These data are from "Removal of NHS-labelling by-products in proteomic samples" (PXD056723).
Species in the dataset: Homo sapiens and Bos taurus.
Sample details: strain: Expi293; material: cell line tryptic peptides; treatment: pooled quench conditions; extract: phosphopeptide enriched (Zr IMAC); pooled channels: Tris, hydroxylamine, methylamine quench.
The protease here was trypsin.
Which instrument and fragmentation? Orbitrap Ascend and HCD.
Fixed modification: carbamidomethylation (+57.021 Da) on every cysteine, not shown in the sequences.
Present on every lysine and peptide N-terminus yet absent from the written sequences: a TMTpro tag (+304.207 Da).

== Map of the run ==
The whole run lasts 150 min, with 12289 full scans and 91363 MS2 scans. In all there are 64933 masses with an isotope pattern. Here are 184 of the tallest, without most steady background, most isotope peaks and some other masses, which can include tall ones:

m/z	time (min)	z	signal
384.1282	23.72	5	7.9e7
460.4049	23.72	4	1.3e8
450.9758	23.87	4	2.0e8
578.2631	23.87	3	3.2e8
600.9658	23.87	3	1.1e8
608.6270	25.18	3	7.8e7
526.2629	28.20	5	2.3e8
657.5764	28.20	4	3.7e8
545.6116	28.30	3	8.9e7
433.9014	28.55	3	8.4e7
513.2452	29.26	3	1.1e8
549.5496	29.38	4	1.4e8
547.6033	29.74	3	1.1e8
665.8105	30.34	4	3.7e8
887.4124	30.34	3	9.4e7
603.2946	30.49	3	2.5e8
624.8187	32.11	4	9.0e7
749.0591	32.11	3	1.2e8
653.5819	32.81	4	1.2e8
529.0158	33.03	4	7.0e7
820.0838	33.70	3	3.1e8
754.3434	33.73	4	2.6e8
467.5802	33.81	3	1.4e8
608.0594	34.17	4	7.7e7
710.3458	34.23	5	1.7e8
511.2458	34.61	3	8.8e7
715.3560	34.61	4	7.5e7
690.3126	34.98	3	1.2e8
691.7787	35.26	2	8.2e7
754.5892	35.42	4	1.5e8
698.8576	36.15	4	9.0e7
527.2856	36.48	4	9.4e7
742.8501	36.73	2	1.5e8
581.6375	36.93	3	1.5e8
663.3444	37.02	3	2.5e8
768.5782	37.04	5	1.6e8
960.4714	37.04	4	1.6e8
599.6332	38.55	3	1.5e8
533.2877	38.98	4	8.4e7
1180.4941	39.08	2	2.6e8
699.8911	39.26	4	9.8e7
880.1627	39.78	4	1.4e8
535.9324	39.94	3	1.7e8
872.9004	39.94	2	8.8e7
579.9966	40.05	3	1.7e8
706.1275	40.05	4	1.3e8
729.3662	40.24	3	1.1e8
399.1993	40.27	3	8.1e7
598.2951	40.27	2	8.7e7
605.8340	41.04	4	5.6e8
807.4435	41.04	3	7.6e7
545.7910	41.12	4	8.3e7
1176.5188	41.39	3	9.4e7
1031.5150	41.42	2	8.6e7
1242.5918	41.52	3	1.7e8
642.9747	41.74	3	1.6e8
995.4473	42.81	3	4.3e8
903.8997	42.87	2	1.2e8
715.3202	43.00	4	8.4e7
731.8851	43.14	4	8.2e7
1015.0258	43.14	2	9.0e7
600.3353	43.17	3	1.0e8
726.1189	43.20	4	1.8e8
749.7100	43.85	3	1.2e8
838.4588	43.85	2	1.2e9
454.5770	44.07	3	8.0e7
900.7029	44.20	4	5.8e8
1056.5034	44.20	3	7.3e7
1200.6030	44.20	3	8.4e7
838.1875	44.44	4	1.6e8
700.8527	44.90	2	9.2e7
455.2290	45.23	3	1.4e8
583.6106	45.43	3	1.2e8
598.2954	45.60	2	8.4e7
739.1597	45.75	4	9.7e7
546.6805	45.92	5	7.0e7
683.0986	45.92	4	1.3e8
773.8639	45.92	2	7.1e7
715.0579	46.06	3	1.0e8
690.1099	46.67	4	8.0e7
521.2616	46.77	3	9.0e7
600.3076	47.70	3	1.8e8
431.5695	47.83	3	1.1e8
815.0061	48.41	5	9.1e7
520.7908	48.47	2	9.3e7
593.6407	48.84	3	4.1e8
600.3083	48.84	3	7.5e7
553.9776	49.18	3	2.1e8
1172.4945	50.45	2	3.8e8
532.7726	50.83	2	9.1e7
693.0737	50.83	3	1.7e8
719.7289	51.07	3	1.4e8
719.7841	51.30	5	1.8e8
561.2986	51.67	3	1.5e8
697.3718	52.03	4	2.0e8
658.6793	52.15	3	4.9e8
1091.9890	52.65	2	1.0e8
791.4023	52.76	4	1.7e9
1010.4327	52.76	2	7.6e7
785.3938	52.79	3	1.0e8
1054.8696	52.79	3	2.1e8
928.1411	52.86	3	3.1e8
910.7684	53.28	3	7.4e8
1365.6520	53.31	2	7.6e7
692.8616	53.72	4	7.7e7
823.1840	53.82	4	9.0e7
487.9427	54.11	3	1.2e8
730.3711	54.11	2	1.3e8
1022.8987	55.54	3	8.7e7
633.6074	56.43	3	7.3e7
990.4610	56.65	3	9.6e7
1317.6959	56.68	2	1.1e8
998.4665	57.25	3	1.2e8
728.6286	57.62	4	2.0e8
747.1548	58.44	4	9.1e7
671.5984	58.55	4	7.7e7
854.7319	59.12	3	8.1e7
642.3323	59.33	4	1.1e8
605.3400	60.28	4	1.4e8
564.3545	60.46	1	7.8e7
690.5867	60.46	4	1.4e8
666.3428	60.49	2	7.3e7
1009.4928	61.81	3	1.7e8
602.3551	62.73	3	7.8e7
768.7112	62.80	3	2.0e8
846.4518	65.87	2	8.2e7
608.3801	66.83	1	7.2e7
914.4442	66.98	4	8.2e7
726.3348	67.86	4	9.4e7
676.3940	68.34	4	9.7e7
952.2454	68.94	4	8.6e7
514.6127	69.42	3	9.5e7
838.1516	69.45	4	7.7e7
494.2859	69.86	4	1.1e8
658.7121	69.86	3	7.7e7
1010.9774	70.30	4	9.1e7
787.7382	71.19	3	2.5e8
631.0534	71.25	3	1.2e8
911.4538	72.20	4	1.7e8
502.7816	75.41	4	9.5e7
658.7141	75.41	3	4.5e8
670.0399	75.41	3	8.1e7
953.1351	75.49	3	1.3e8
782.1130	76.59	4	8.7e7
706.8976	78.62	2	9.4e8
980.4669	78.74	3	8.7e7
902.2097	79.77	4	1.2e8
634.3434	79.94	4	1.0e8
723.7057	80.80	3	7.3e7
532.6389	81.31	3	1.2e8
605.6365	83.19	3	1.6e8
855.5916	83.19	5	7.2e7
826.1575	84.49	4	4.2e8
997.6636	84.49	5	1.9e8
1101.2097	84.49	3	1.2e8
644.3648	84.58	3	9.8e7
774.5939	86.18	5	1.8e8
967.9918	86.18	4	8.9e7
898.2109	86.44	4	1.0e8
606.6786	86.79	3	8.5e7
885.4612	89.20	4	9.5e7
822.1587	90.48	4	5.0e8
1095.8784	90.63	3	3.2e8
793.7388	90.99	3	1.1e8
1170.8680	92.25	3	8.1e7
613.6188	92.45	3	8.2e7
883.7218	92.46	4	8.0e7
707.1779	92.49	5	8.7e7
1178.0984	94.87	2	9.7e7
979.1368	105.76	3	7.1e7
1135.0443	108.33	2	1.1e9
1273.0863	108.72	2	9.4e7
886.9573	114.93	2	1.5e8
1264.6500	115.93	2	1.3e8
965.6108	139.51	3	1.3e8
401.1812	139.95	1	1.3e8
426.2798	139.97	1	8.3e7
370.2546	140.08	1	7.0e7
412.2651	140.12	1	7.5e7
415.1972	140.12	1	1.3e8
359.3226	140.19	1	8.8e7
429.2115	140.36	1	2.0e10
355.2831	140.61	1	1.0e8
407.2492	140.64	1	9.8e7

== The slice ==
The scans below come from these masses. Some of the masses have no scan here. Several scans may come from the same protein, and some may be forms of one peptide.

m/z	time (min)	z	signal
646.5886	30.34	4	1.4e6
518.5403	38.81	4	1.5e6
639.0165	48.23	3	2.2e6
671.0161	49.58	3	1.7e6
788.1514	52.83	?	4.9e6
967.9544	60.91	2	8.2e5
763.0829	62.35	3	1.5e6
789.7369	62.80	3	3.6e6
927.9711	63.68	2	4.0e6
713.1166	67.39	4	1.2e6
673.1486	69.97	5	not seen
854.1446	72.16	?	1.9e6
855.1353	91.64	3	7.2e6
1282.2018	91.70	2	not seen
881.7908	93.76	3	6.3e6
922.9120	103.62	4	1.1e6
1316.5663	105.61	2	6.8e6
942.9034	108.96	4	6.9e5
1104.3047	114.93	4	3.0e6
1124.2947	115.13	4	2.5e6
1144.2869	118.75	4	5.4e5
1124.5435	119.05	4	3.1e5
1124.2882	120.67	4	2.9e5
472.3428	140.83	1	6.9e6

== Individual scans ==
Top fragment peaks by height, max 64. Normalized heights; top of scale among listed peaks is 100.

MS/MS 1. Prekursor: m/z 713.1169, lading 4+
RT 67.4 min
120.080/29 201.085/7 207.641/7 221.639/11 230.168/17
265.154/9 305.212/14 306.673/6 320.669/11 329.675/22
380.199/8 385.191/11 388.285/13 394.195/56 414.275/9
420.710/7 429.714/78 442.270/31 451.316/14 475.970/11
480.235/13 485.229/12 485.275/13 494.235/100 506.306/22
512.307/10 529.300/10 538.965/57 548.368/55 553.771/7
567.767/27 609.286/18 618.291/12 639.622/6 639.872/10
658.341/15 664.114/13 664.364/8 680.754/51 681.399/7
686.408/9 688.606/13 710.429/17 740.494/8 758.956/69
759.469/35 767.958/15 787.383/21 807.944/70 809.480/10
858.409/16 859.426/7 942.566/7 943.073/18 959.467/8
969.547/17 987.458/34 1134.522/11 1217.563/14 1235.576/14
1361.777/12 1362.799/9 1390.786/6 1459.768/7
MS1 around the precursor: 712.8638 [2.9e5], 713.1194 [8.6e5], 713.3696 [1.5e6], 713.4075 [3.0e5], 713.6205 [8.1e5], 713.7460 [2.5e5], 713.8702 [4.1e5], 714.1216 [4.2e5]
Peptide: HSEEAEFTPPLKCS[+79.9663]PK
Certainty: 99%
From: DNA-directed RNA polymerase I subunit RPA43 (POLR1F, Q3B726)
Peak identities: 451.316 y1 +K, 548.368 y2 +P, 807.944 y8++, 538.965 y8+++, 442.270 b1 +H, 221.639 b1++, 529.300 b2 +S, 265.154 b2++, 658.341 b3 +E, 329.675 b3++, 787.383 b4 +E, 394.195 b4++, 429.714 b5++ +A, 987.458 b6 +E, 494.235 b6++, 1134.522 b7 +F, 567.767 b7++, 1235.576 b8 +T, 618.291 b8++, 710.429 y7-H3PO4++, 758.956 y8-H3PO4++, 809.480 y9-H3PO4++, 320.669 b3-H2O++, 385.191 b4-H2O++, 420.710 b5-H2O++, 485.229 b6-H2O++, 1217.563 b8-H2O, 609.286 b8-H2O++, 414.275 a1, 959.467 a6, 201.085 int EA, 740.494 int PPLK, 120.080 imm(F), 305.212 cleaved tag

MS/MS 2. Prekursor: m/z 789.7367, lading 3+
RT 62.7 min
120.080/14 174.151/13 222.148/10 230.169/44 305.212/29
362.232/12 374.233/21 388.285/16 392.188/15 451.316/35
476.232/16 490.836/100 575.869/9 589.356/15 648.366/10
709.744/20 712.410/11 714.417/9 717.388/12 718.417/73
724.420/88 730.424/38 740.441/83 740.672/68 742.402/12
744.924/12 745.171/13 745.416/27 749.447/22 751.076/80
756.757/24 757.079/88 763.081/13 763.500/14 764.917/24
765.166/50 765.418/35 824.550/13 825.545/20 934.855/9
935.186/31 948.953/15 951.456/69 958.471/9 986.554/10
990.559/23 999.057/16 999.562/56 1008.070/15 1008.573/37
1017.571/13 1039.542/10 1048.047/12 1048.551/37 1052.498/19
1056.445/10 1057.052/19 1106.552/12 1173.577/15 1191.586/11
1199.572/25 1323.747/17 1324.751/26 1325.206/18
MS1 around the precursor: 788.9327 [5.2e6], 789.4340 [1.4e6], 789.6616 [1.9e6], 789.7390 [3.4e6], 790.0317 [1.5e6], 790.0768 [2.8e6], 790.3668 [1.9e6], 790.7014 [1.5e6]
Peptide: GLNS[+79.9663]SFETS[+79.9663]PKK
Certainty: 55%
Other contenders: GLNSS[+79.9663]FETS[+79.9663]PKK 25%; GLNS[+79.9663]SFET[+79.9663]SPKK 10%; GLNSS[+79.9663]FET[+79.9663]SPKK 5%
Same sequence; the site is what is uncertain.
From: Serine/threonine-protein kinase VRK3 (VRK3, Q8IV63)
Peak identities (best match): 451.316 y1 +K, 490.836 y3++ +PK, 362.232 b1 +G, 589.356 b3 +LN, 575.869 y5-H3PO4++, 745.416 b5-H3PO4, 757.079 p-H3PO4+++, 120.080 imm(F), 305.212 cleaved tag

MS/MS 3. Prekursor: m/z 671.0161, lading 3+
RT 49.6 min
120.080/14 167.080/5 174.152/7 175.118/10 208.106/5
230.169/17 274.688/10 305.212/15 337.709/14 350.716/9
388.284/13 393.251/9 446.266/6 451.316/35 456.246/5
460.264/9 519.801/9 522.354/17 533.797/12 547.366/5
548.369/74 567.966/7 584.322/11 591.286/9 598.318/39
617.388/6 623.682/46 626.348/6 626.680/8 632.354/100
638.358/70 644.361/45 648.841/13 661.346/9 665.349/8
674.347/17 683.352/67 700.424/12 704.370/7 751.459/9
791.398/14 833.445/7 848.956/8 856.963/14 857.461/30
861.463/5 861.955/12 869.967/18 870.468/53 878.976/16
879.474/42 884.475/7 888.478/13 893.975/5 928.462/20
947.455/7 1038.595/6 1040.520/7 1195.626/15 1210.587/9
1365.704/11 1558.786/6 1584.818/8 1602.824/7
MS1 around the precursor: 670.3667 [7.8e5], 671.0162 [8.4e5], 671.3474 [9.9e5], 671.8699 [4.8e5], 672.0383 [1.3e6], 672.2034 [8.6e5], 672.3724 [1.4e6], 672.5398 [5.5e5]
Peptide: RGLNSSFETS[+79.9663]PK
Certainty: 99%
From: Serine/threonine-protein kinase VRK3 (VRK3, Q8IV63)
Peak identities: 451.316 y1 +K, 548.369 y2 +P, 274.688 y2++, 460.264 b6++, 533.797 b7++ +F, 1195.626 b8 +E, 598.318 b8++, 648.841 b9++ +T, 617.388 y3-H3PO4, 1365.704 b10-H3PO4, 683.352 b10-H3PO4++, 638.358 p-H3PO4+++, 120.080 imm(F), 305.212 cleaved tag

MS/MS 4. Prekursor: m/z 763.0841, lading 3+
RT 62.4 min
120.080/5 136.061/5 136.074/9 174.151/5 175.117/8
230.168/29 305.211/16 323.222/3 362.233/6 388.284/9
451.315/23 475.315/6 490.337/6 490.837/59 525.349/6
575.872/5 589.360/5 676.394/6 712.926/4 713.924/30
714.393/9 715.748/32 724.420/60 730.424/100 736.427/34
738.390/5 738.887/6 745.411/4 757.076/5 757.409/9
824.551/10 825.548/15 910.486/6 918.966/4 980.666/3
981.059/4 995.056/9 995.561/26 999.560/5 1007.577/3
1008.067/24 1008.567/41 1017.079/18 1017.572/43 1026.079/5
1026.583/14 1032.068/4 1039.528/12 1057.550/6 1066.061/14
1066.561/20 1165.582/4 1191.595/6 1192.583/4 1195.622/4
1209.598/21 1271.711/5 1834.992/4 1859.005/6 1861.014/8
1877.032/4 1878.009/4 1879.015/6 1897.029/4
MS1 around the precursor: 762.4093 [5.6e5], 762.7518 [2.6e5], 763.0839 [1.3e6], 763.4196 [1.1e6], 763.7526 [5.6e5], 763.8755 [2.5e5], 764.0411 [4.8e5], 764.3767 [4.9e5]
Peptide: GLNSSFETS[+79.9663]PKK
Certainty: 98%
From: Serine/threonine-protein kinase VRK3 (VRK3, Q8IV63)
Peak identities: 451.315 y1 +K, 980.666 y3 +PK, 490.837 y3++, 362.233 b1 +G, 475.315 b2 +L, 589.360 b3 +N, 676.394 b4 +S, 910.486 b6 +SF, 1039.528 b7 +E, 918.966 b11++, 525.349 y4-H3PO4++, 575.872 y5-H3PO4++, 713.924 y7-H3PO4++, 745.411 b5-H2O, 1209.598 b9-H3PO4, 730.424 p-H3PO4+++, 757.076 p-H2O+++, 757.409 p-NH3+++, 120.080 imm(F), 305.211 cleaved tag

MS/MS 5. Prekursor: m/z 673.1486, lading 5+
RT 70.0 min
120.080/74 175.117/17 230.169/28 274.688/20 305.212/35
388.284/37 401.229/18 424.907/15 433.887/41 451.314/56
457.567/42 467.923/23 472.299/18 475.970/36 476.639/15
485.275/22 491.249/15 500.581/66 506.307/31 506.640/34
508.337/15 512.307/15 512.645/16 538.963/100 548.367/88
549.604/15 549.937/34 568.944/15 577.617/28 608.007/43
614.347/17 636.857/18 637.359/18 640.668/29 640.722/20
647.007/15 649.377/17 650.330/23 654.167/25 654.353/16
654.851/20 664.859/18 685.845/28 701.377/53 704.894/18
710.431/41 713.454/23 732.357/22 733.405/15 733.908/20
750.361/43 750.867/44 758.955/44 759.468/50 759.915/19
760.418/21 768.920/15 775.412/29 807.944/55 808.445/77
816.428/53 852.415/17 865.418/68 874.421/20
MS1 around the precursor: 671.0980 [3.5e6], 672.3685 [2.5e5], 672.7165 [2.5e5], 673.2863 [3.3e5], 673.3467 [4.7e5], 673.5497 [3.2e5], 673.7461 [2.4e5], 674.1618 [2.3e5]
Against scan 1, this peptide measures about 512.27 Da heavier. The peaks in common include scan 1's y1, y2, y8++ and y8+++. Shifted by that mass, divided by the ion's charge: that scan's b4++ to 650.330 (b5++ here), b5++ to 685.845 (b6++ here), b6++ to 750.361 (b7++ here), b8++ to 874.421 (b9++ here).
Peptide: KHS[+79.9663]EEAEFTPPLKCS[+79.9663]PK
Certainty: 99%
From: DNA-directed RNA polymerase I subunit RPA43 (POLR1F, Q3B726)
Peak identities: 451.314 y1 +K, 548.367 y2 +P, 274.688 y2++, 654.353 y5++ +KCS[+79.9663], 807.944 y8++ +PPL, 538.963 y8+++, 650.330 b5++, 433.887 b5+++, 685.845 b6++ +A, 457.567 b6+++, 750.361 b7++ +E, 500.581 b7+++, 549.604 b8+++ +F, 874.421 b9++ +T, 710.431 y7-H3PO4++, 758.955 y8-H3PO4++, 472.299 b3-H3PO4++, 636.857 b6-H3PO4++, 701.377 b7-H3PO4++, 865.418 b9-H2O++, 120.080 imm(F), 305.212 cleaved tag, 637.359 b6-H3PO4++ M+1, 654.851 y5++ M+1, 750.867 b7++ M+1, 808.445 y8++ M+1

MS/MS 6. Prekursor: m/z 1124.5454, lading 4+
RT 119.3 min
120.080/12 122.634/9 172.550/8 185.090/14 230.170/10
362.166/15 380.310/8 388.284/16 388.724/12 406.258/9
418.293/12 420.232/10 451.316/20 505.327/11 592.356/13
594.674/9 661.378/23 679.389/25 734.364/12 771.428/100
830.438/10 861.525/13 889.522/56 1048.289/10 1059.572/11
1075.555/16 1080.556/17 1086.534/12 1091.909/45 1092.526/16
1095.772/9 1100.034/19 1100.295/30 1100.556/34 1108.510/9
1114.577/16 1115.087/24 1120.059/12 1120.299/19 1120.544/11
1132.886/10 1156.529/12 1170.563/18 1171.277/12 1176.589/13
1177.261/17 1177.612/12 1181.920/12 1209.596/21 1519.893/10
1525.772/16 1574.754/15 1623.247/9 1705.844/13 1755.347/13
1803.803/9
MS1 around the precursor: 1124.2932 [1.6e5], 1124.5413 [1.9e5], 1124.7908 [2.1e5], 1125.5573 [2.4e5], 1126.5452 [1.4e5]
Peptide: TVSSPIPYTPS[+79.9663]PSSSRPISPGLSYASHTVGFT[+79.9663]PPTSLTR at M+1
Certainty: 30%
Other contenders: TVSSPIPYT[+79.9663]PSPSSSRPISPGLSYASHTVGFT[+79.9663]PPTSLTR at M+1 20%; TVSSPIPYTPSPSSSRPIS[+79.9663]PGLSYASHTVGFT[+79.9663]PPTSLTR at M+1 10%; TVSSPIPYTPSPSSS[+79.9663]RPISPGLSYASHTVGFT[+79.9663]PPTSLTR at M+1 5%
Same sequence; the site is what is uncertain.
From: Coiled-coil domain-containing protein 6 (CCDC6, Q16204), if the peptide is right
Peak identities (best match): 771.428 y7, 1156.529 y10 +GFT[+79.9663], 406.258 b1 +T, 505.327 b2 +V, 592.356 b3 +S, 679.389 b4 +S, 889.522 b6 +PI, 1120.059 b18++, 661.378 b4-H2O, 1114.577 b19-H3PO4++, 861.525 a6, 362.166 int PYT, 120.080 imm(F), 1115.087 b19-H3PO4++ M+1

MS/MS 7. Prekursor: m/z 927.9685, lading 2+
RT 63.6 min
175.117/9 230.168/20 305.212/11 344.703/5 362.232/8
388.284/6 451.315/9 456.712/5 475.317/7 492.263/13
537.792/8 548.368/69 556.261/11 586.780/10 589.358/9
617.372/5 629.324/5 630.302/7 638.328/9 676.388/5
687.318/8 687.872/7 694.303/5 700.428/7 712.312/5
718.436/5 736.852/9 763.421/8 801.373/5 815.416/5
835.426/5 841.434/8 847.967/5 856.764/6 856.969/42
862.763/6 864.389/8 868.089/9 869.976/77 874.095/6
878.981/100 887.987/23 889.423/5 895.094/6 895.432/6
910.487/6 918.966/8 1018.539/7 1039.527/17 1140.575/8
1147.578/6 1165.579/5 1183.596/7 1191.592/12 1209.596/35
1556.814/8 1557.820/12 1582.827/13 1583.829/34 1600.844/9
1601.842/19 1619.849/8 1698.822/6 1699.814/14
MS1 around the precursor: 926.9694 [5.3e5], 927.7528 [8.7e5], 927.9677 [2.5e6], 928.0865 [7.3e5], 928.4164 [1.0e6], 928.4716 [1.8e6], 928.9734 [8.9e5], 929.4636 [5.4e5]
Compared with scan 3, this peptide measures about 156.10 Da lighter. The peaks in common include that scan's y1 and y2. Moved by the same mass: scan 3's b8 to 1039.527 (b7 here).
Peptide: GLNSSFETS[+79.9663]PK
Certainty: 98%
From: Serine/threonine-protein kinase VRK3 (VRK3, Q8IV63)
Peak identities: 451.315 y1 +K, 548.368 y2 +P, 362.232 b1 +G, 475.317 b2 +L, 589.358 b3 +N, 676.388 b4 +S, 763.421 b5 +S, 910.487 b6 +F, 1039.527 b7 +E, 1140.575 b8 +T, 718.436 y4-H3PO4, 1209.596 b9-H3PO4, 878.981 p-H3PO4++, 918.966 p-H2O++, 305.212 cleaved tag

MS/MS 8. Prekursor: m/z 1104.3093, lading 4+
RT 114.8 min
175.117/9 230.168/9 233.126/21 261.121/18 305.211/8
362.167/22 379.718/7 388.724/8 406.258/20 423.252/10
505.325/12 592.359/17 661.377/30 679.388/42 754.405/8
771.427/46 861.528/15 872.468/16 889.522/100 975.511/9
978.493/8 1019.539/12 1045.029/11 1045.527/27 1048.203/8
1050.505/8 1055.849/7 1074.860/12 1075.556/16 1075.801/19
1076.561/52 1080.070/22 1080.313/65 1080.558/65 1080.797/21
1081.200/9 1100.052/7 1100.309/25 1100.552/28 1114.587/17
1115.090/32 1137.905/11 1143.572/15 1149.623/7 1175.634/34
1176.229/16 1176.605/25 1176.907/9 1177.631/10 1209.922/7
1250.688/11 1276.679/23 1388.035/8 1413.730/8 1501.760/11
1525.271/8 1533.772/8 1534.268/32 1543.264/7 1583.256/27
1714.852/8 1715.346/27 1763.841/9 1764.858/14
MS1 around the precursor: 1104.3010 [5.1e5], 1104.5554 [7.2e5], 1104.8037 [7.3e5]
Peptide: TVSSPIPYTPSPSSSRPIS[+79.9663]PGLSYASHTVGFTPPTSLTR
Certainty: 55%
Other contenders: TVSSPIPYTPS[+79.9663]PSSSRPISPGLSYASHTVGFTPPTSLTR 20%
Same sequence; the site is what is uncertain.
From: Coiled-coil domain-containing protein 6 (CCDC6, Q16204), if the peptide is right
Peak identities (best match): 175.117 y1 +R, 771.427 y7, 872.468 y8 +T, 1019.539 y9 +F, 1076.561 y10 +G, 1175.634 y11 +V, 1276.679 y12 +T, 1413.730 y13 +H, 1045.029 y20++, 406.258 b1 +T, 505.325 b2 +V, 592.359 b3 +S, 679.388 b4 +S, 889.522 b6 +PI, 1149.623 b8 +PY, 1250.688 b9 +T, 1080.070 b18++, 754.405 y7-NH3, 1533.772 y30-H3PO4++, 661.377 b4-H2O, 1114.587 b19-H3PO4++, 861.528 a6, 1100.052 p-NH3++++, 233.126 int PY-CO, 261.121 int PY, 362.167 int PYT, 305.211 cleaved tag, 1045.527 y20++ M+1, 1100.309 p-NH3++++ M+1, 1100.552 p-NH3++++ M+2, 1115.090 b19-H3PO4++ M+1

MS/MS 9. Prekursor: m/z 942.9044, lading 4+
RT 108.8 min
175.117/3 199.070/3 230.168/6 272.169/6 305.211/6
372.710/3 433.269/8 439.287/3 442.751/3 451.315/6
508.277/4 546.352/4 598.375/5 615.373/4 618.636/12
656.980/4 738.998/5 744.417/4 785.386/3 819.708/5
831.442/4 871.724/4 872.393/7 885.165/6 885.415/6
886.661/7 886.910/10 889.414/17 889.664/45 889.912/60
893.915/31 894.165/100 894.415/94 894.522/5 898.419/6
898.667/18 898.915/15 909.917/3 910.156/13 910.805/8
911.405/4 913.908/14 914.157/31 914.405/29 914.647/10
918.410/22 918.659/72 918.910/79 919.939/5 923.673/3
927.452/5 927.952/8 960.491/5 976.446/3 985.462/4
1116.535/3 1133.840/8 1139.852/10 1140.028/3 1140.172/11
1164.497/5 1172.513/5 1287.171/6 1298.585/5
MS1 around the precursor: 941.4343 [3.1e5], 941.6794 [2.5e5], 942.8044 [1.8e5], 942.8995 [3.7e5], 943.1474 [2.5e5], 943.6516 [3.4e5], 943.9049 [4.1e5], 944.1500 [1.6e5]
Peptide: QLS[+79.9663]ESES[+79.9663]SLEMDDERYFNEMSAQGLRPR
Certainty: 50%
Other contenders: QLS[+79.9663]ESESS[+79.9663]LEMDDERYFNEMSAQGLRPR 30%
Same sequence; the site is what is uncertain.
From: Coiled-coil domain-containing protein 6 (CCDC6, Q16204)
Peak identities (best match): 175.117 y1 +R, 272.169 y2 +P, 598.375 y5 +GLR, 442.751 y8++ +SAQ, 508.277 y9++ +M, 927.452 y15++, 618.636 y15+++, 656.980 y16+++ +D, 738.998 y18+++ +MD, 1172.513 y19++ +E, 819.708 y20+++ +L, 433.269 b1 +Q, 546.352 b2 +L, 976.446 y16-NH3++, 615.373 b3-H3PO4, 744.417 b4-H3PO4, 831.442 b5-H3PO4, 911.405 b5-H2O, 960.491 b6-H3PO4, 918.410 p-H3PO4++++, 305.211 cleaved tag, 918.659 p-H3PO4++++ M+1, 918.910 p-H3PO4++++ M+2, 927.952 y15++ M+1

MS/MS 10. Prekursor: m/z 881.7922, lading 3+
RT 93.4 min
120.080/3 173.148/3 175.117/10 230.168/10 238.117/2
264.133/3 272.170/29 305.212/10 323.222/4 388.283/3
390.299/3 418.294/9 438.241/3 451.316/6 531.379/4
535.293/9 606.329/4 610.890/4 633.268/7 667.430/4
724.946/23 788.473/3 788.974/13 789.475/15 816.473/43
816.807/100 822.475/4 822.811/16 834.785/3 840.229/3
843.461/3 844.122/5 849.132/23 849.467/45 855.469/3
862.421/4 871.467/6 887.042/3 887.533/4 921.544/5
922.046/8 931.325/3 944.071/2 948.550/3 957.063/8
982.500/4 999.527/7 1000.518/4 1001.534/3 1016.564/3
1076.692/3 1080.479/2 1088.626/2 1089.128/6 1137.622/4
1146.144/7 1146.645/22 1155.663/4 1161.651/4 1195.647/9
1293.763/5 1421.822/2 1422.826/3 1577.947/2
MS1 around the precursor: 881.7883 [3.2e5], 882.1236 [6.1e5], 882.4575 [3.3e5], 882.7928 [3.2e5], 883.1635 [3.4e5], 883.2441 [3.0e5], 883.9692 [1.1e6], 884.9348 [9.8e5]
Peptide: ILQEKLDQPVS[+79.9663]APPS[+79.9663]PR
Certainty: 99%
From: Coiled-coil domain-containing protein 6 (CCDC6, Q16204)
Peak identities: 175.117 y1 +R, 272.170 y2 +P, 633.268 y5 +PPS[+79.9663], 418.294 b1 +I, 531.379 b2 +L, 788.473 b4 +QE, 610.890 b5++ +K, 667.430 b6++ +L, 724.946 b7++ +D, 788.974 b8++ +Q, 887.042 b10++ +PV, 438.241 y4-H3PO4, 535.293 y5-H3PO4, 606.329 y6-H3PO4, 921.544 b11-H3PO4++, 957.063 b12-H3PO4++, 1137.622 b15-H3PO4++, 390.299 a1, 849.132 p-H3PO4+++, 789.475 int KLDQ, 305.212 cleaved tag, 849.467 p-H3PO4+++ M+1, 922.046 b11-H3PO4++ M+1

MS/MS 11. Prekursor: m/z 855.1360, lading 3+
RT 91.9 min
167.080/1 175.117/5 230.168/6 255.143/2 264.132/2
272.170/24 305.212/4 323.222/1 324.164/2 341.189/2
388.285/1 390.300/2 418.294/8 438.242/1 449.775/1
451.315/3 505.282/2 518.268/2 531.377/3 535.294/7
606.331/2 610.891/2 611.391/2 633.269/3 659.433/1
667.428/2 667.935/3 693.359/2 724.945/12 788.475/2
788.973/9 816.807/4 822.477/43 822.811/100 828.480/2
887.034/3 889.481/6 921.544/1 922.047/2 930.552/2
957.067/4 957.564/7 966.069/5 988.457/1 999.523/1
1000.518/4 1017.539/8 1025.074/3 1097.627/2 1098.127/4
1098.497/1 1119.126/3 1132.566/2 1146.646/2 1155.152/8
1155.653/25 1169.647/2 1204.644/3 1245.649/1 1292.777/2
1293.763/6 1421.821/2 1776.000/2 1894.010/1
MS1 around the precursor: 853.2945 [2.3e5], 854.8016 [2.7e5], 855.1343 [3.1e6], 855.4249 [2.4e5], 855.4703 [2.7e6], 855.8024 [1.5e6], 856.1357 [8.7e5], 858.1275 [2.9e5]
Relative to scan 10, the neutral mass is about 79.97 Da lighter. Recurring here: scan 10's b5++, b6++, b7++, b8++, b10++, y1, y2 and y5.
Peptide: ILQEKLDQPVSAPPS[+79.9663]PR
Certainty: 99%
From: Coiled-coil domain-containing protein 6 (CCDC6, Q16204)
Peak identities: 175.117 y1 +R, 272.170 y2 +P, 633.269 y5 +PPS[+79.9663], 418.294 b1 +I, 531.377 b2 +L, 659.433 b3 +Q, 788.475 b4 +E, 610.891 b5++ +K, 667.428 b6++ +L, 724.945 b7++ +D, 788.973 b8++ +Q, 887.034 b10++ +PV, 930.552 b11++ +S, 966.069 b12++ +A, 255.143 y2-NH3, 341.189 y3-H3PO4, 438.242 y4-H3PO4, 535.294 y5-H3PO4, 606.331 y6-H3PO4, 693.359 y7-H3PO4, 889.481 y9-H3PO4, 1017.539 y10-H3PO4, 1098.497 y10-NH3, 1132.566 y11-H3PO4, 1245.649 y12-H3PO4, 921.544 b11-H2O++, 957.067 b12-H2O++, 1097.627 b15-H3PO4++, 390.300 a1, 822.477 p-H3PO4+++, 305.212 cleaved tag, 611.391 b5++ M+1, 667.935 b6++ M+1, 822.811 p-H3PO4+++ M+1, 922.047 b11-H2O++ M+1, 957.564 b12-H2O++ M+1, 1098.127 b15-H3PO4++ M+1

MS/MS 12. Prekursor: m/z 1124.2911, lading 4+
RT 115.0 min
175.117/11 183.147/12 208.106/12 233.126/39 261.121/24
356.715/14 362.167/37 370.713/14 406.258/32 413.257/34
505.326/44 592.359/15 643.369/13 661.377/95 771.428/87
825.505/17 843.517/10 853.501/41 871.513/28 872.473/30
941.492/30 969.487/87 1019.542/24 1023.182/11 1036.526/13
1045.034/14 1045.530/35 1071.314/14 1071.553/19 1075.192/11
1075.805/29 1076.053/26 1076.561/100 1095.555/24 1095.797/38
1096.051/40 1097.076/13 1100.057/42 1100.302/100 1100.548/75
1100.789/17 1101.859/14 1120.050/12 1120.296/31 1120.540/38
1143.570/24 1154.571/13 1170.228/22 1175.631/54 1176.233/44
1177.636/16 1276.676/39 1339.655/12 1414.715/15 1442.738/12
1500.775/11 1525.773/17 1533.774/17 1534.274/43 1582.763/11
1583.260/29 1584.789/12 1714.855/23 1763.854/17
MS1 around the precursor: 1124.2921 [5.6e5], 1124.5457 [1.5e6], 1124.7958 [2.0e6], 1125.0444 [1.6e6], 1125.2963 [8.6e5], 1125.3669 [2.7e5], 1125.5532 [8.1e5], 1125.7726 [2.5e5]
Peptide: TVSS[+79.9663]PIPYTPSPSSSRPIS[+79.9663]PGLSYASHTVGFTPPTSLTR
Certainty: 40%
Other contenders: TVSS[+79.9663]PIPYTPS[+79.9663]PSSSRPISPGLSYASHTVGFTPPTSLTR 25%; TVSS[+79.9663]PIPYTPSPS[+79.9663]SSRPISPGLSYASHTVGFTPPTSLTR 5%; TVSS[+79.9663]PIPYTPSPSSS[+79.9663]RPISPGLSYASHTVGFTPPTSLTR 5%
Same sequence; the site is what is uncertain.
From: Coiled-coil domain-containing protein 6 (CCDC6, Q16204), if the peptide is right
Peak identities (best match): 175.117 y1 +R, 771.428 y7, 872.473 y8 +T, 1019.542 y9 +F, 1076.561 y10 +G, 1175.631 y11 +V, 1276.676 y12 +T, 1500.775 y14 +SH, 1045.034 y20++, 1582.763 y30++, 406.258 b1 +T, 505.326 b2 +V, 592.359 b3 +S, 969.487 b6 +S[+79.9663]PI, 1120.050 b18++, 1036.526 y20-NH3++, 1533.774 y30-H3PO4++, 661.377 b4-H3PO4, 871.513 b6-H3PO4, 1154.571 b19-H3PO4++, 941.492 a6, 233.126 int PY-CO, 261.121 int PY, 362.167 int PYT, 1534.274 y30-H3PO4++ M+1, 1583.260 y30++ M+1

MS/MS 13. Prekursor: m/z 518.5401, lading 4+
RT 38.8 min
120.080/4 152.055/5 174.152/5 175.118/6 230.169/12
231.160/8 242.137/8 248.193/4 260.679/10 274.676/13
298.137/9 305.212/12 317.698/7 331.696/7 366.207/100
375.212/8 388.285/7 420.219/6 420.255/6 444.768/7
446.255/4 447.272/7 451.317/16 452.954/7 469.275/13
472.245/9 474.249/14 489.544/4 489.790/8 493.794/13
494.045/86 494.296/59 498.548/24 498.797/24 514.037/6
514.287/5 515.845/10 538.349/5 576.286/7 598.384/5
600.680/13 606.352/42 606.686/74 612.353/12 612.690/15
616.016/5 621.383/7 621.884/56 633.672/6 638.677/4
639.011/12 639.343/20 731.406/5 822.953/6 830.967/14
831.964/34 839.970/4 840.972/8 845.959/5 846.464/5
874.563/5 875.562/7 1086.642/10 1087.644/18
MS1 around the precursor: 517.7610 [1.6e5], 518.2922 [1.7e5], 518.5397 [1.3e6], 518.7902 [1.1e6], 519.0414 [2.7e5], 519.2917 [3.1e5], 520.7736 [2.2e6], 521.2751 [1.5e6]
Peptide: RSNS[+79.9663]PDKFK
Certainty: 99%
From: Coiled-coil domain-containing protein 6 (CCDC6, Q16204)
Peak identities: 451.317 y1 +K, 598.384 y2 +F, 515.845 y3++ +K, 621.884 y5++ +PD, 231.160 b1++ +R, 274.676 b2++ +S, 331.696 b3++ +N, 731.406 b4-H3PO4, 366.207 b4-H3PO4++, 472.245 b6-H3PO4++, 494.045 p-H3PO4++++, 514.037 p-H2O++++, 514.287 p-NH3++++, 120.080 imm(F), 305.212 cleaved tag, 494.296 p-H3PO4++++ M+1

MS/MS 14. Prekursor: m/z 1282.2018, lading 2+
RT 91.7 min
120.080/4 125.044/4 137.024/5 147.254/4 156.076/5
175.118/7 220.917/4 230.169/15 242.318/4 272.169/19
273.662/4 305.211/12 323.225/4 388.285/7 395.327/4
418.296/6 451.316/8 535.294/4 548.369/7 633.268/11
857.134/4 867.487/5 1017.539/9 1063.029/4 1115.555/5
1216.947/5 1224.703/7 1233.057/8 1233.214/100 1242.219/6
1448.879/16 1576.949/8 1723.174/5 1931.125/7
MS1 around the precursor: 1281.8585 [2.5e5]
The same neutral mass as scan 11, at another charge and at about the same time. Shared peaks include that scan's b1, y1, y2 and y5.
Peptide: ILQEKLDQPVSAPPS[+79.9663]PR
Certainty: 90%
From: Coiled-coil domain-containing protein 6 (CCDC6, Q16204)
Peak identities: 175.118 y1 +R, 272.169 y2 +P, 633.268 y5 +PPS[+79.9663], 418.296 b1 +I, 1448.879 b7, 1576.949 b8 +Q, 1931.125 b12, 535.294 y5-H3PO4, 1017.539 y10-H3PO4, 1233.214 p-H3PO4++, 305.211 cleaved tag

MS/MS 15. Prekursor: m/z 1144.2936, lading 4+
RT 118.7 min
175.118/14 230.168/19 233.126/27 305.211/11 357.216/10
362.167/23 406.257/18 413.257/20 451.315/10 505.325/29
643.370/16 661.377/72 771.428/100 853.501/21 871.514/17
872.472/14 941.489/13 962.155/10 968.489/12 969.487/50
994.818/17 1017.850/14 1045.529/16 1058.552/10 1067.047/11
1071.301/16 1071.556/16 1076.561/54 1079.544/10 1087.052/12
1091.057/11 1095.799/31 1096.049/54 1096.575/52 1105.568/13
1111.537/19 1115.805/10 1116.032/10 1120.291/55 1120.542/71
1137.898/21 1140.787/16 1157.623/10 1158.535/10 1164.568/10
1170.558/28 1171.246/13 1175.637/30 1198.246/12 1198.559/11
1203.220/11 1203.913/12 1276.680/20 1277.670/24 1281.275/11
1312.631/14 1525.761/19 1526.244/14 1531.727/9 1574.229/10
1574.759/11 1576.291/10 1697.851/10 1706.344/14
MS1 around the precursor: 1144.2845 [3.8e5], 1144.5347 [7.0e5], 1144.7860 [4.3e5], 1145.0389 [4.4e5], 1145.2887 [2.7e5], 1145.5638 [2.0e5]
Peptide: TVS[+79.9663]SPIPYT[+79.9663]PS[+79.9663]PSSSRPISPGLSYASHTVGFTPPTSLTR
Certainty: 15%
Other contenders: TVS[+79.9663]SPIPYTPS[+79.9663]PSSSRPIS[+79.9663]PGLSYASHTVGFTPPTSLTR 15%; TVS[+79.9663]SPIPYTPS[+79.9663]PSSSRPISPGLSYAS[+79.9663]HTVGFTPPTSLTR 10%; TVSS[+79.9663]PIPYTPS[+79.9663]PS[+79.9663]SSRPISPGLSYASHTVGFTPPTSLTR 10%
Same sequence; the site is what is uncertain.
From: Coiled-coil domain-containing protein 6 (CCDC6, Q16204), if the peptide is right
Peak identities (best match): 175.118 y1 +R, 771.428 y7, 872.472 y8 +T, 1076.561 y10 +GF, 1175.637 y11 +V, 1276.680 y12 +T, 406.257 b1 +T, 505.325 b2 +V, 969.487 b6, 1058.552 y10-H2O, 1157.623 y11-H2O, 1079.544 y21-H2O++, 1574.229 y30-NH3++, 661.377 b4-H3PO4, 871.514 b6-H3PO4, 1312.631 b9-H3PO4, 941.489 a6, 305.211 cleaved tag

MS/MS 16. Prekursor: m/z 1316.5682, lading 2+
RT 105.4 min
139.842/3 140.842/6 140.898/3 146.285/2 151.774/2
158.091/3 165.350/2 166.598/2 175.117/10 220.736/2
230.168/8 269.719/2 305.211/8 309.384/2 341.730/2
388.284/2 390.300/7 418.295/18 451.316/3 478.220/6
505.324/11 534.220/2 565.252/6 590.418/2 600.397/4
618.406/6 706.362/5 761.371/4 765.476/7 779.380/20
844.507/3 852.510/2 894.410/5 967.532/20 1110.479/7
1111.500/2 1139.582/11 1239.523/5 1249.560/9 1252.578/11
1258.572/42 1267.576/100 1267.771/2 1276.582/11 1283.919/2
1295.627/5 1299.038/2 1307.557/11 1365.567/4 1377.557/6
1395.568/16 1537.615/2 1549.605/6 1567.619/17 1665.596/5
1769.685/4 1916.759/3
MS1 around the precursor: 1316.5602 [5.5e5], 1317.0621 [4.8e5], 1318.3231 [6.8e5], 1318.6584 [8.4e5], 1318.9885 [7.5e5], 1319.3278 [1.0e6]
Peptide: LSLFSDGDSS[+79.9663]ESEDTLSSSER
Certainty: 60%
Other contenders: LSLFSDGDS[+79.9663]SESEDTLSSSER 40%
Same sequence; the site is what is uncertain.
From: Serine/threonine-protein kinase VRK3 (VRK3, Q8IV63)
Peak identities (best match): 175.117 y1 +R, 478.220 y4 +SSE, 565.252 y5 +S, 779.380 y7 +TL, 894.410 y8 +D, 1110.479 y10 +SE, 1239.523 y11 +E, 1665.596 y15, 418.295 b1 +L, 505.324 b2 +S, 618.406 b3 +L, 765.476 b4 +F, 852.510 b5 +S, 967.532 b6 +D, 1139.582 b8 +GD, 158.091 y1-NH3, 761.371 y7-H2O, 1395.568 y13-H3PO4, 1567.619 y15-H3PO4, 1769.685 y17-H3PO4, 1916.759 y18-H3PO4, 600.397 b3-H2O, 1295.627 b10-H3PO4, 390.300 a1, 590.418 a3, 1267.576 p-H3PO4++, 1307.557 p-H2O++, 305.211 cleaved tag

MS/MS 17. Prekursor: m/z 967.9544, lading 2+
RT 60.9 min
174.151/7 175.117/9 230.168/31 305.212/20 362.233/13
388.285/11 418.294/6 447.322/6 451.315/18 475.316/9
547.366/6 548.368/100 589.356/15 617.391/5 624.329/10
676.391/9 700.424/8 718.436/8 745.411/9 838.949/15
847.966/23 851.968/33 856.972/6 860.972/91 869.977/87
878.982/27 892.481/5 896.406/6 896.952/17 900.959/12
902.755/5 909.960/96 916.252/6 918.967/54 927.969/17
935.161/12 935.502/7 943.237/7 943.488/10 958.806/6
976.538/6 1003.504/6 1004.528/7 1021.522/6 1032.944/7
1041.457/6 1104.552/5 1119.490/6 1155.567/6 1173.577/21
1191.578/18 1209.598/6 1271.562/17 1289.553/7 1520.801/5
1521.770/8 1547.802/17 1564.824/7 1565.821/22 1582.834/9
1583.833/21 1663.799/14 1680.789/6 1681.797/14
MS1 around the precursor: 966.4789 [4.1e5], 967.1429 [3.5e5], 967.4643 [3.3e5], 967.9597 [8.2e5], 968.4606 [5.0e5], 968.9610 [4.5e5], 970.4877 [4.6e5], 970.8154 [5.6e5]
Relative to scan 7, the neutral mass is about 79.97 Da heavier. Shared peaks include scan 7's b1, b2, b3, b4, y1 and y2. Moved by the same mass: scan 7's b7 to 1119.490.
Peptide: GLNSS[+79.9663]FETS[+79.9663]PK
Certainty: 90%
From: Serine/threonine-protein kinase VRK3 (VRK3, Q8IV63)
Peak identities: 451.315 y1 +K, 548.368 y2 +P, 362.233 b1 +G, 475.316 b2 +L, 589.356 b3 +N, 676.391 b4 +S, 1119.490 b7 +S[+79.9663]FE, 617.391 y3-H3PO4, 718.436 y4-H3PO4, 745.411 b5-H3PO4, 892.481 b6-H3PO4, 1021.522 b7-H3PO4, 1289.553 b9-H3PO4, 447.322 a2, 918.967 p-H3PO4++, 305.212 cleaved tag

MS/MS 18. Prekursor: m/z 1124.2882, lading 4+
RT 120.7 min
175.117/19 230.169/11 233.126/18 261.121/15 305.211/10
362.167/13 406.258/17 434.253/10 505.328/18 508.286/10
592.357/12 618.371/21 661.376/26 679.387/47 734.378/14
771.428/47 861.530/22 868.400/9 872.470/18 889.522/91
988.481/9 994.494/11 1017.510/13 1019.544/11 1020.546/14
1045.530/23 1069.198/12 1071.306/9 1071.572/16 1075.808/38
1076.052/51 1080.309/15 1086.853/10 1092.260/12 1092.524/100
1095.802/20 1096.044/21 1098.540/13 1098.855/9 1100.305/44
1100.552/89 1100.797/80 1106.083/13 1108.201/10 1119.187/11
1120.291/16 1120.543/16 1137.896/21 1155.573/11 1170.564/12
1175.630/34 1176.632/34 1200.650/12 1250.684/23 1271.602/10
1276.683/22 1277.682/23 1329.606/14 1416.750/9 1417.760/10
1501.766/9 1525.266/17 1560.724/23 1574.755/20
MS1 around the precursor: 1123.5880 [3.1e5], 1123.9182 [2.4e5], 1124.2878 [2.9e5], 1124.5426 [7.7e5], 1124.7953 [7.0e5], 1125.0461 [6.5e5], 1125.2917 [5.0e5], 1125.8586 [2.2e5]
Peptide: TVSSPIPYTPS[+79.9663]PSSSRPIS[+79.9663]PGLSYASHTVGFTPPTSLTR
Certainty: 20%
Other contenders: TVSSPIPYTPS[+79.9663]PSSSRPISPGLSYAS[+79.9663]HTVGFTPPTSLTR 10%; TVSSPIPYTPSPSSSRPIS[+79.9663]PGLSYAS[+79.9663]HTVGFTPPTSLTR 5%; TVSSPIPYTPS[+79.9663]PSSSRPISPGLS[+79.9663]YASHTVGFTPPTSLTR 5%
Same sequence; the site is what is uncertain.
From: Coiled-coil domain-containing protein 6 (CCDC6, Q16204), if the peptide is right
Peak identities (best match): 175.117 y1 +R, 771.428 y7, 872.470 y8 +T, 1019.544 y9 +F, 1175.630 y11 +VG, 1276.683 y12 +T, 406.258 b1 +T, 505.328 b2 +V, 592.357 b3 +S, 679.387 b4 +S, 889.522 b6 +PI, 1250.684 b9 +PYT, 661.376 b4-H2O, 1416.750 b11-H3PO4, 861.530 a6, 362.167 int PYT, 305.211 cleaved tag, 1020.546 y9 M+1, 1176.632 y11 M+1, 1277.682 y12 M+1, 1417.760 b11-H3PO4 M+1

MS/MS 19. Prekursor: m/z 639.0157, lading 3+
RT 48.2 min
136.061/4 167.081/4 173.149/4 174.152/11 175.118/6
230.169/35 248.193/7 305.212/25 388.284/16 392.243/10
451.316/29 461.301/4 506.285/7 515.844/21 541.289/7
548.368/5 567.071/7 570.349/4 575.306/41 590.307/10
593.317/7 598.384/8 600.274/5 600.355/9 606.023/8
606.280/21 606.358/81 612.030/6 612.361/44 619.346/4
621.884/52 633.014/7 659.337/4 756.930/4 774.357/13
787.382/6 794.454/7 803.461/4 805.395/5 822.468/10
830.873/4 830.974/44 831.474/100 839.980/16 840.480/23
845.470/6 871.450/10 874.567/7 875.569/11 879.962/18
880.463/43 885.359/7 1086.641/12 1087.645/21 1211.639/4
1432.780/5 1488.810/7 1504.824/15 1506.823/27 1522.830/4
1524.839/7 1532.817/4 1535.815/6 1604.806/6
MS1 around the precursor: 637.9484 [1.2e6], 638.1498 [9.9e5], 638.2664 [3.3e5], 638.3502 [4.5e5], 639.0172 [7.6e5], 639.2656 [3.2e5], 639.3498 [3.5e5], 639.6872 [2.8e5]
Relative to scan 13, this peptide measures about 156.11 Da lighter. The peaks in common include scan 13's y1, y2, y3++ and y5++.
Peptide: SNS[+79.9663]PDKFK
Certainty: 99%
From: Coiled-coil domain-containing protein 6 (CCDC6, Q16204)
Peak identities: 451.316 y1 +K, 598.384 y2 +F, 515.844 y3++ +K, 621.884 y5++ +PD, 392.243 b1 +S, 506.285 b2 +N, 885.359 b5 +S[+79.9663]PD, 659.337 b6++ +K, 575.306 b3-H3PO4, 787.382 b5-H3PO4, 606.358 p-H3PO4+++, 633.014 p-H2O+++, 305.212 cleaved tag

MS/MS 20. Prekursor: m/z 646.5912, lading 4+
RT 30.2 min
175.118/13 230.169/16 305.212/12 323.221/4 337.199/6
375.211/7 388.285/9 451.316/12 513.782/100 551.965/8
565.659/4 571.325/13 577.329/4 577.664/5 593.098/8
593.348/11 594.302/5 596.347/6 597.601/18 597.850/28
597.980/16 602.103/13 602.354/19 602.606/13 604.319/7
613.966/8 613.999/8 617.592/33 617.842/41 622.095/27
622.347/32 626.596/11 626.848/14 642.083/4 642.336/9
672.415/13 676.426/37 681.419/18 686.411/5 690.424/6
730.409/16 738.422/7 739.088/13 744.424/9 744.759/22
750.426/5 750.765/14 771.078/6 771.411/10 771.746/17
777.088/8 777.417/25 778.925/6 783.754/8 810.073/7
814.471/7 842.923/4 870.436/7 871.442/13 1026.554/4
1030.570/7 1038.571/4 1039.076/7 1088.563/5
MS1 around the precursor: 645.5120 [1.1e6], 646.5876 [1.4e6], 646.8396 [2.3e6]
Peptide: GSGSRPPT[+79.9663]PKSS[+79.9663]PQK
Certainty: 65%
Other contenders: GSGSRPPT[+79.9663]PKS[+79.9663]SPQK 20%
Same sequence; the site is what is uncertain.
From: Serine/threonine-protein kinase VRK3 (VRK3, Q8IV63)
Peak identities (best match): 451.316 y1 +K, 676.426 y3 +PQ, 730.409 y7++, 375.211 b5++, 551.965 b10+++, 681.419 y7-H3PO4++, 1026.554 b8-H3PO4, 513.782 b8-H3PO4++, 622.095 p-H3PO4++++, 642.083 p-H2O++++, 642.336 p-NH3++++, 305.212 cleaved tag, 622.347 p-H3PO4++++ M+1

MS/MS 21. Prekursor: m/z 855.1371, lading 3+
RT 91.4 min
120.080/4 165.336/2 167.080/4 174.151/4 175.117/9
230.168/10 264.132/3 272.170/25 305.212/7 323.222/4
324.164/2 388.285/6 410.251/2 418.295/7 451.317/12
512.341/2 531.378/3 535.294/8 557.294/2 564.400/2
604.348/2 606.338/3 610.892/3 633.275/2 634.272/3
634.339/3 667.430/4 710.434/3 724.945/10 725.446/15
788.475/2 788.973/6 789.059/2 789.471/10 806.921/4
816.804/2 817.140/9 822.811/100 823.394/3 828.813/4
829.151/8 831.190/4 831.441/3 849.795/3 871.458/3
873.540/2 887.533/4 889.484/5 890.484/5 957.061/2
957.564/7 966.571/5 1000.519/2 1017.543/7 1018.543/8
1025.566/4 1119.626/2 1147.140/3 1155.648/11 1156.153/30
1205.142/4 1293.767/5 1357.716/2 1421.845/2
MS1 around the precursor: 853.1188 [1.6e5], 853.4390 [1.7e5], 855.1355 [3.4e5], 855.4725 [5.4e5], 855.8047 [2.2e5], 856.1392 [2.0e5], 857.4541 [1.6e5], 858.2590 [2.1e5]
Same neutral mass as scan 14, at another charge and at about the same time. Shared peaks include that scan's b1, y1, y2 and y5.
Peptide: ILQEKLDQPVSAPPS[+79.9663]PR
Certainty: 99%
From: Coiled-coil domain-containing protein 6 (CCDC6, Q16204)
Peak identities: 175.117 y1 +R, 272.170 y2 +P, 633.275 y5 +PPS[+79.9663], 418.295 b1 +I, 531.378 b2 +L, 788.475 b4 +QE, 610.892 b5++ +K, 667.430 b6++ +L, 724.945 b7++ +D, 788.973 b8++ +Q, 535.294 y5-H3PO4, 889.484 y9-H3PO4, 1017.543 y10-H3PO4, 957.061 b12-H2O++, 957.564 b12-NH3++, 789.471 int KLDQ, 305.212 cleaved tag, 725.446 b7++ M+1, 890.484 y9-H3PO4 M+1, 1018.543 y10-H3PO4 M+1

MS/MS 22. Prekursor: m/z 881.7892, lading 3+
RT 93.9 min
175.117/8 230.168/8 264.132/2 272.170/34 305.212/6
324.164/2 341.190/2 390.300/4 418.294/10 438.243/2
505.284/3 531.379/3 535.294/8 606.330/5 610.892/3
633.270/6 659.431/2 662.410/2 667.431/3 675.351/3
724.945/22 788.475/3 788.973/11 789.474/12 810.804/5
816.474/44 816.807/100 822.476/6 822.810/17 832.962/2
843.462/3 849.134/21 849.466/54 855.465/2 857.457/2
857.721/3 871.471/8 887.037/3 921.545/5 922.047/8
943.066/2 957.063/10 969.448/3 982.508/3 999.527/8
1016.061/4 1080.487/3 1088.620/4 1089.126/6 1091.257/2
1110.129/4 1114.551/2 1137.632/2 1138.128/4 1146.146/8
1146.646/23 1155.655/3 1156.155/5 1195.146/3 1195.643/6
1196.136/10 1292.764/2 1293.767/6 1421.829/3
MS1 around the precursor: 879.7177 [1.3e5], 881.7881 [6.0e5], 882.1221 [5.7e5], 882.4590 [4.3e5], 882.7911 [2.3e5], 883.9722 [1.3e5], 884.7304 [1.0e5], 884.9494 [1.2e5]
The same precursor as scan 10. The peaks in common include scan 10's b5++, b6++, b7++, b8++, b10++, y1, y2 and y5.
Peptide: ILQEKLDQPVS[+79.9663]APPS[+79.9663]PR
Certainty: 99%
From: Coiled-coil domain-containing protein 6 (CCDC6, Q16204)
Peak identities: 175.117 y1 +R, 272.170 y2 +P, 633.270 y5 +PPS[+79.9663], 418.294 b1 +I, 531.379 b2 +L, 659.431 b3 +Q, 788.475 b4 +E, 610.892 b5++ +K, 667.431 b6++ +L, 724.945 b7++ +D, 788.973 b8++ +Q, 887.037 b10++ +PV, 341.190 y3-H3PO4, 438.243 y4-H3PO4, 535.294 y5-H3PO4, 606.330 y6-H3PO4, 969.448 y9-H3PO4, 921.545 b11-H3PO4++, 957.063 b12-H3PO4++, 390.300 a1, 849.134 p-H3PO4+++, 789.474 int KLDQ, 305.212 cleaved tag, 849.466 p-H3PO4+++ M+1, 922.047 b11-H3PO4++ M+1

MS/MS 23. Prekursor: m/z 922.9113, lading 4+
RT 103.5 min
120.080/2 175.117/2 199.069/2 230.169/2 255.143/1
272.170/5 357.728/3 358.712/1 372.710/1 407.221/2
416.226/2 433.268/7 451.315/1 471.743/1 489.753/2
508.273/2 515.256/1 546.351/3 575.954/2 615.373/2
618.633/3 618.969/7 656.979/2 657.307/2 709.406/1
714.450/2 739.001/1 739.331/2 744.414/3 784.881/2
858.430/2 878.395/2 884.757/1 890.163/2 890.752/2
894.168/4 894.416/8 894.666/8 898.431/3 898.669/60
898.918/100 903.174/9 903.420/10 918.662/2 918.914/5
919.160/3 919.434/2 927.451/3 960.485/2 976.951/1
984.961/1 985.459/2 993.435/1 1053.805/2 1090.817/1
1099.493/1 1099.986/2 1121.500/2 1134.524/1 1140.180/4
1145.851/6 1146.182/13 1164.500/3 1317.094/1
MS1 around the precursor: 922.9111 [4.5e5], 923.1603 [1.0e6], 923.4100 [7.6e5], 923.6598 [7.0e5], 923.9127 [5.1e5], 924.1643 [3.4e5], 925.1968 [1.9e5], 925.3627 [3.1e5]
Peptide: QLS[+79.9663]ESESSLEMDDERYFNEMSAQGLRPR
Certainty: 75%
From: Coiled-coil domain-containing protein 6 (CCDC6, Q16204), if the peptide is right
Peak identities: 175.117 y1 +R, 272.170 y2 +P, 508.273 y9++, 784.881 y13++, 927.451 y15++ +ER, 618.633 y15+++, 984.961 y16++ +D, 656.979 y16+++, 739.001 y18+++ +MD, 433.268 b1 +Q, 546.351 b2 +L, 255.143 y2-NH3, 709.406 y6-NH3, 1099.493 y18-NH3++, 615.373 b3-H3PO4, 744.414 b4-H3PO4, 960.485 b6-H3PO4, 918.662 p-NH3++++, 120.080 imm(F), 739.331 y18+++ M+1, 918.914 p-NH3++++ M+1, 919.160 p-NH3++++ M+2, 985.459 y16++ M+1, 1099.986 y18-NH3++ M+1

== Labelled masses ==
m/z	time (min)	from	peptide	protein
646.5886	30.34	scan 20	GSGSRPPT[+79.9663]PKSS[+79.9663]PQK (site uncertain)	VRK3
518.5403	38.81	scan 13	RSNS[+79.9663]PDKFK	CCDC6
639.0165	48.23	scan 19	SNS[+79.9663]PDKFK	CCDC6
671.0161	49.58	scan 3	RGLNSSFETS[+79.9663]PK	VRK3
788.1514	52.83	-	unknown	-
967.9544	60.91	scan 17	GLNSS[+79.9663]FETS[+79.9663]PK	VRK3
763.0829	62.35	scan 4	GLNSSFETS[+79.9663]PKK	VRK3
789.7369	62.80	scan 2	GLNS[+79.9663]SFETS[+79.9663]PKK (site uncertain)	VRK3
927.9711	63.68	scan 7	GLNSSFETS[+79.9663]PK	VRK3
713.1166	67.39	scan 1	HSEEAEFTPPLKCS[+79.9663]PK	POLR1F
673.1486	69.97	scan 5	KHS[+79.9663]EEAEFTPPLKCS[+79.9663]PK	POLR1F
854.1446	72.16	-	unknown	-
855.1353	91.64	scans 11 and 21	ILQEKLDQPVSAPPS[+79.9663]PR	CCDC6
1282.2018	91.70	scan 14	ILQEKLDQPVSAPPS[+79.9663]PR	CCDC6
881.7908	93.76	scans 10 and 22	ILQEKLDQPVS[+79.9663]APPS[+79.9663]PR	CCDC6
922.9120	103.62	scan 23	QLS[+79.9663]ESESSLEMDDERYFNEMSAQGLRPR (uncertain)	CCDC6, if the peptide is right
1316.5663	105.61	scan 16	LSLFSDGDSS[+79.9663]ESEDTLSSSER (site uncertain)	VRK3
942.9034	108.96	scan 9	QLS[+79.9663]ESES[+79.9663]SLEMDDERYFNEMSAQGLRPR (site uncertain)	CCDC6
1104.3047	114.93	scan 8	TVSSPIPYTPSPSSSRPIS[+79.9663]PGLSYASHTVGFTPPTSLTR (uncertain)	CCDC6, if the peptide is right
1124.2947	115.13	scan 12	TVSS[+79.9663]PIPYTPSPSSSRPIS[+79.9663]PGLSYASHTVGFTPPTSLTR (only a guess)	CCDC6, if the peptide is right
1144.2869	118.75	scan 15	TVS[+79.9663]SPIPYT[+79.9663]PS[+79.9663]PSSSRPISPGLSYASHTVGFTPPTSLTR (only a guess)	CCDC6, if the peptide is right
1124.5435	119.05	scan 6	TVSSPIPYTPS[+79.9663]PSSSRPISPGLSYASHTVGFT[+79.9663]PPTSLTR at M+1 (only a guess)	CCDC6, if the peptide is right
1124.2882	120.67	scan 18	TVSSPIPYTPS[+79.9663]PSSSRPIS[+79.9663]PGLSYASHTVGFTPPTSLTR (only a guess)	CCDC6, if the peptide is right
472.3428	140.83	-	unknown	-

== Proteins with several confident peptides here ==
- Scans 1 and 5: 2 peptides of DNA-directed RNA polymerase I subunit RPA43 (POLR1F, Q3B726). These scans cover residues 314-330 of its 338 residues.
- Scans 2, 3, 4, 7, 16, 17 and 20: 5 peptides of Serine/threonine-protein kinase VRK3 (VRK3, Q8IV63). These scans cover residues 50-62, 74-94 and 97-111 of its 474 residues.
- Scans 9, 10, 11, 13, 14, 19, 21 and 22: 4 peptides of Coiled-coil domain-containing protein 6 (CCDC6, Q16204). These scans cover residues 230-246, 321-348 and 416-424 of its 474 residues. Scans 6, 8, 12, 15, 18 and 23 may belong here too.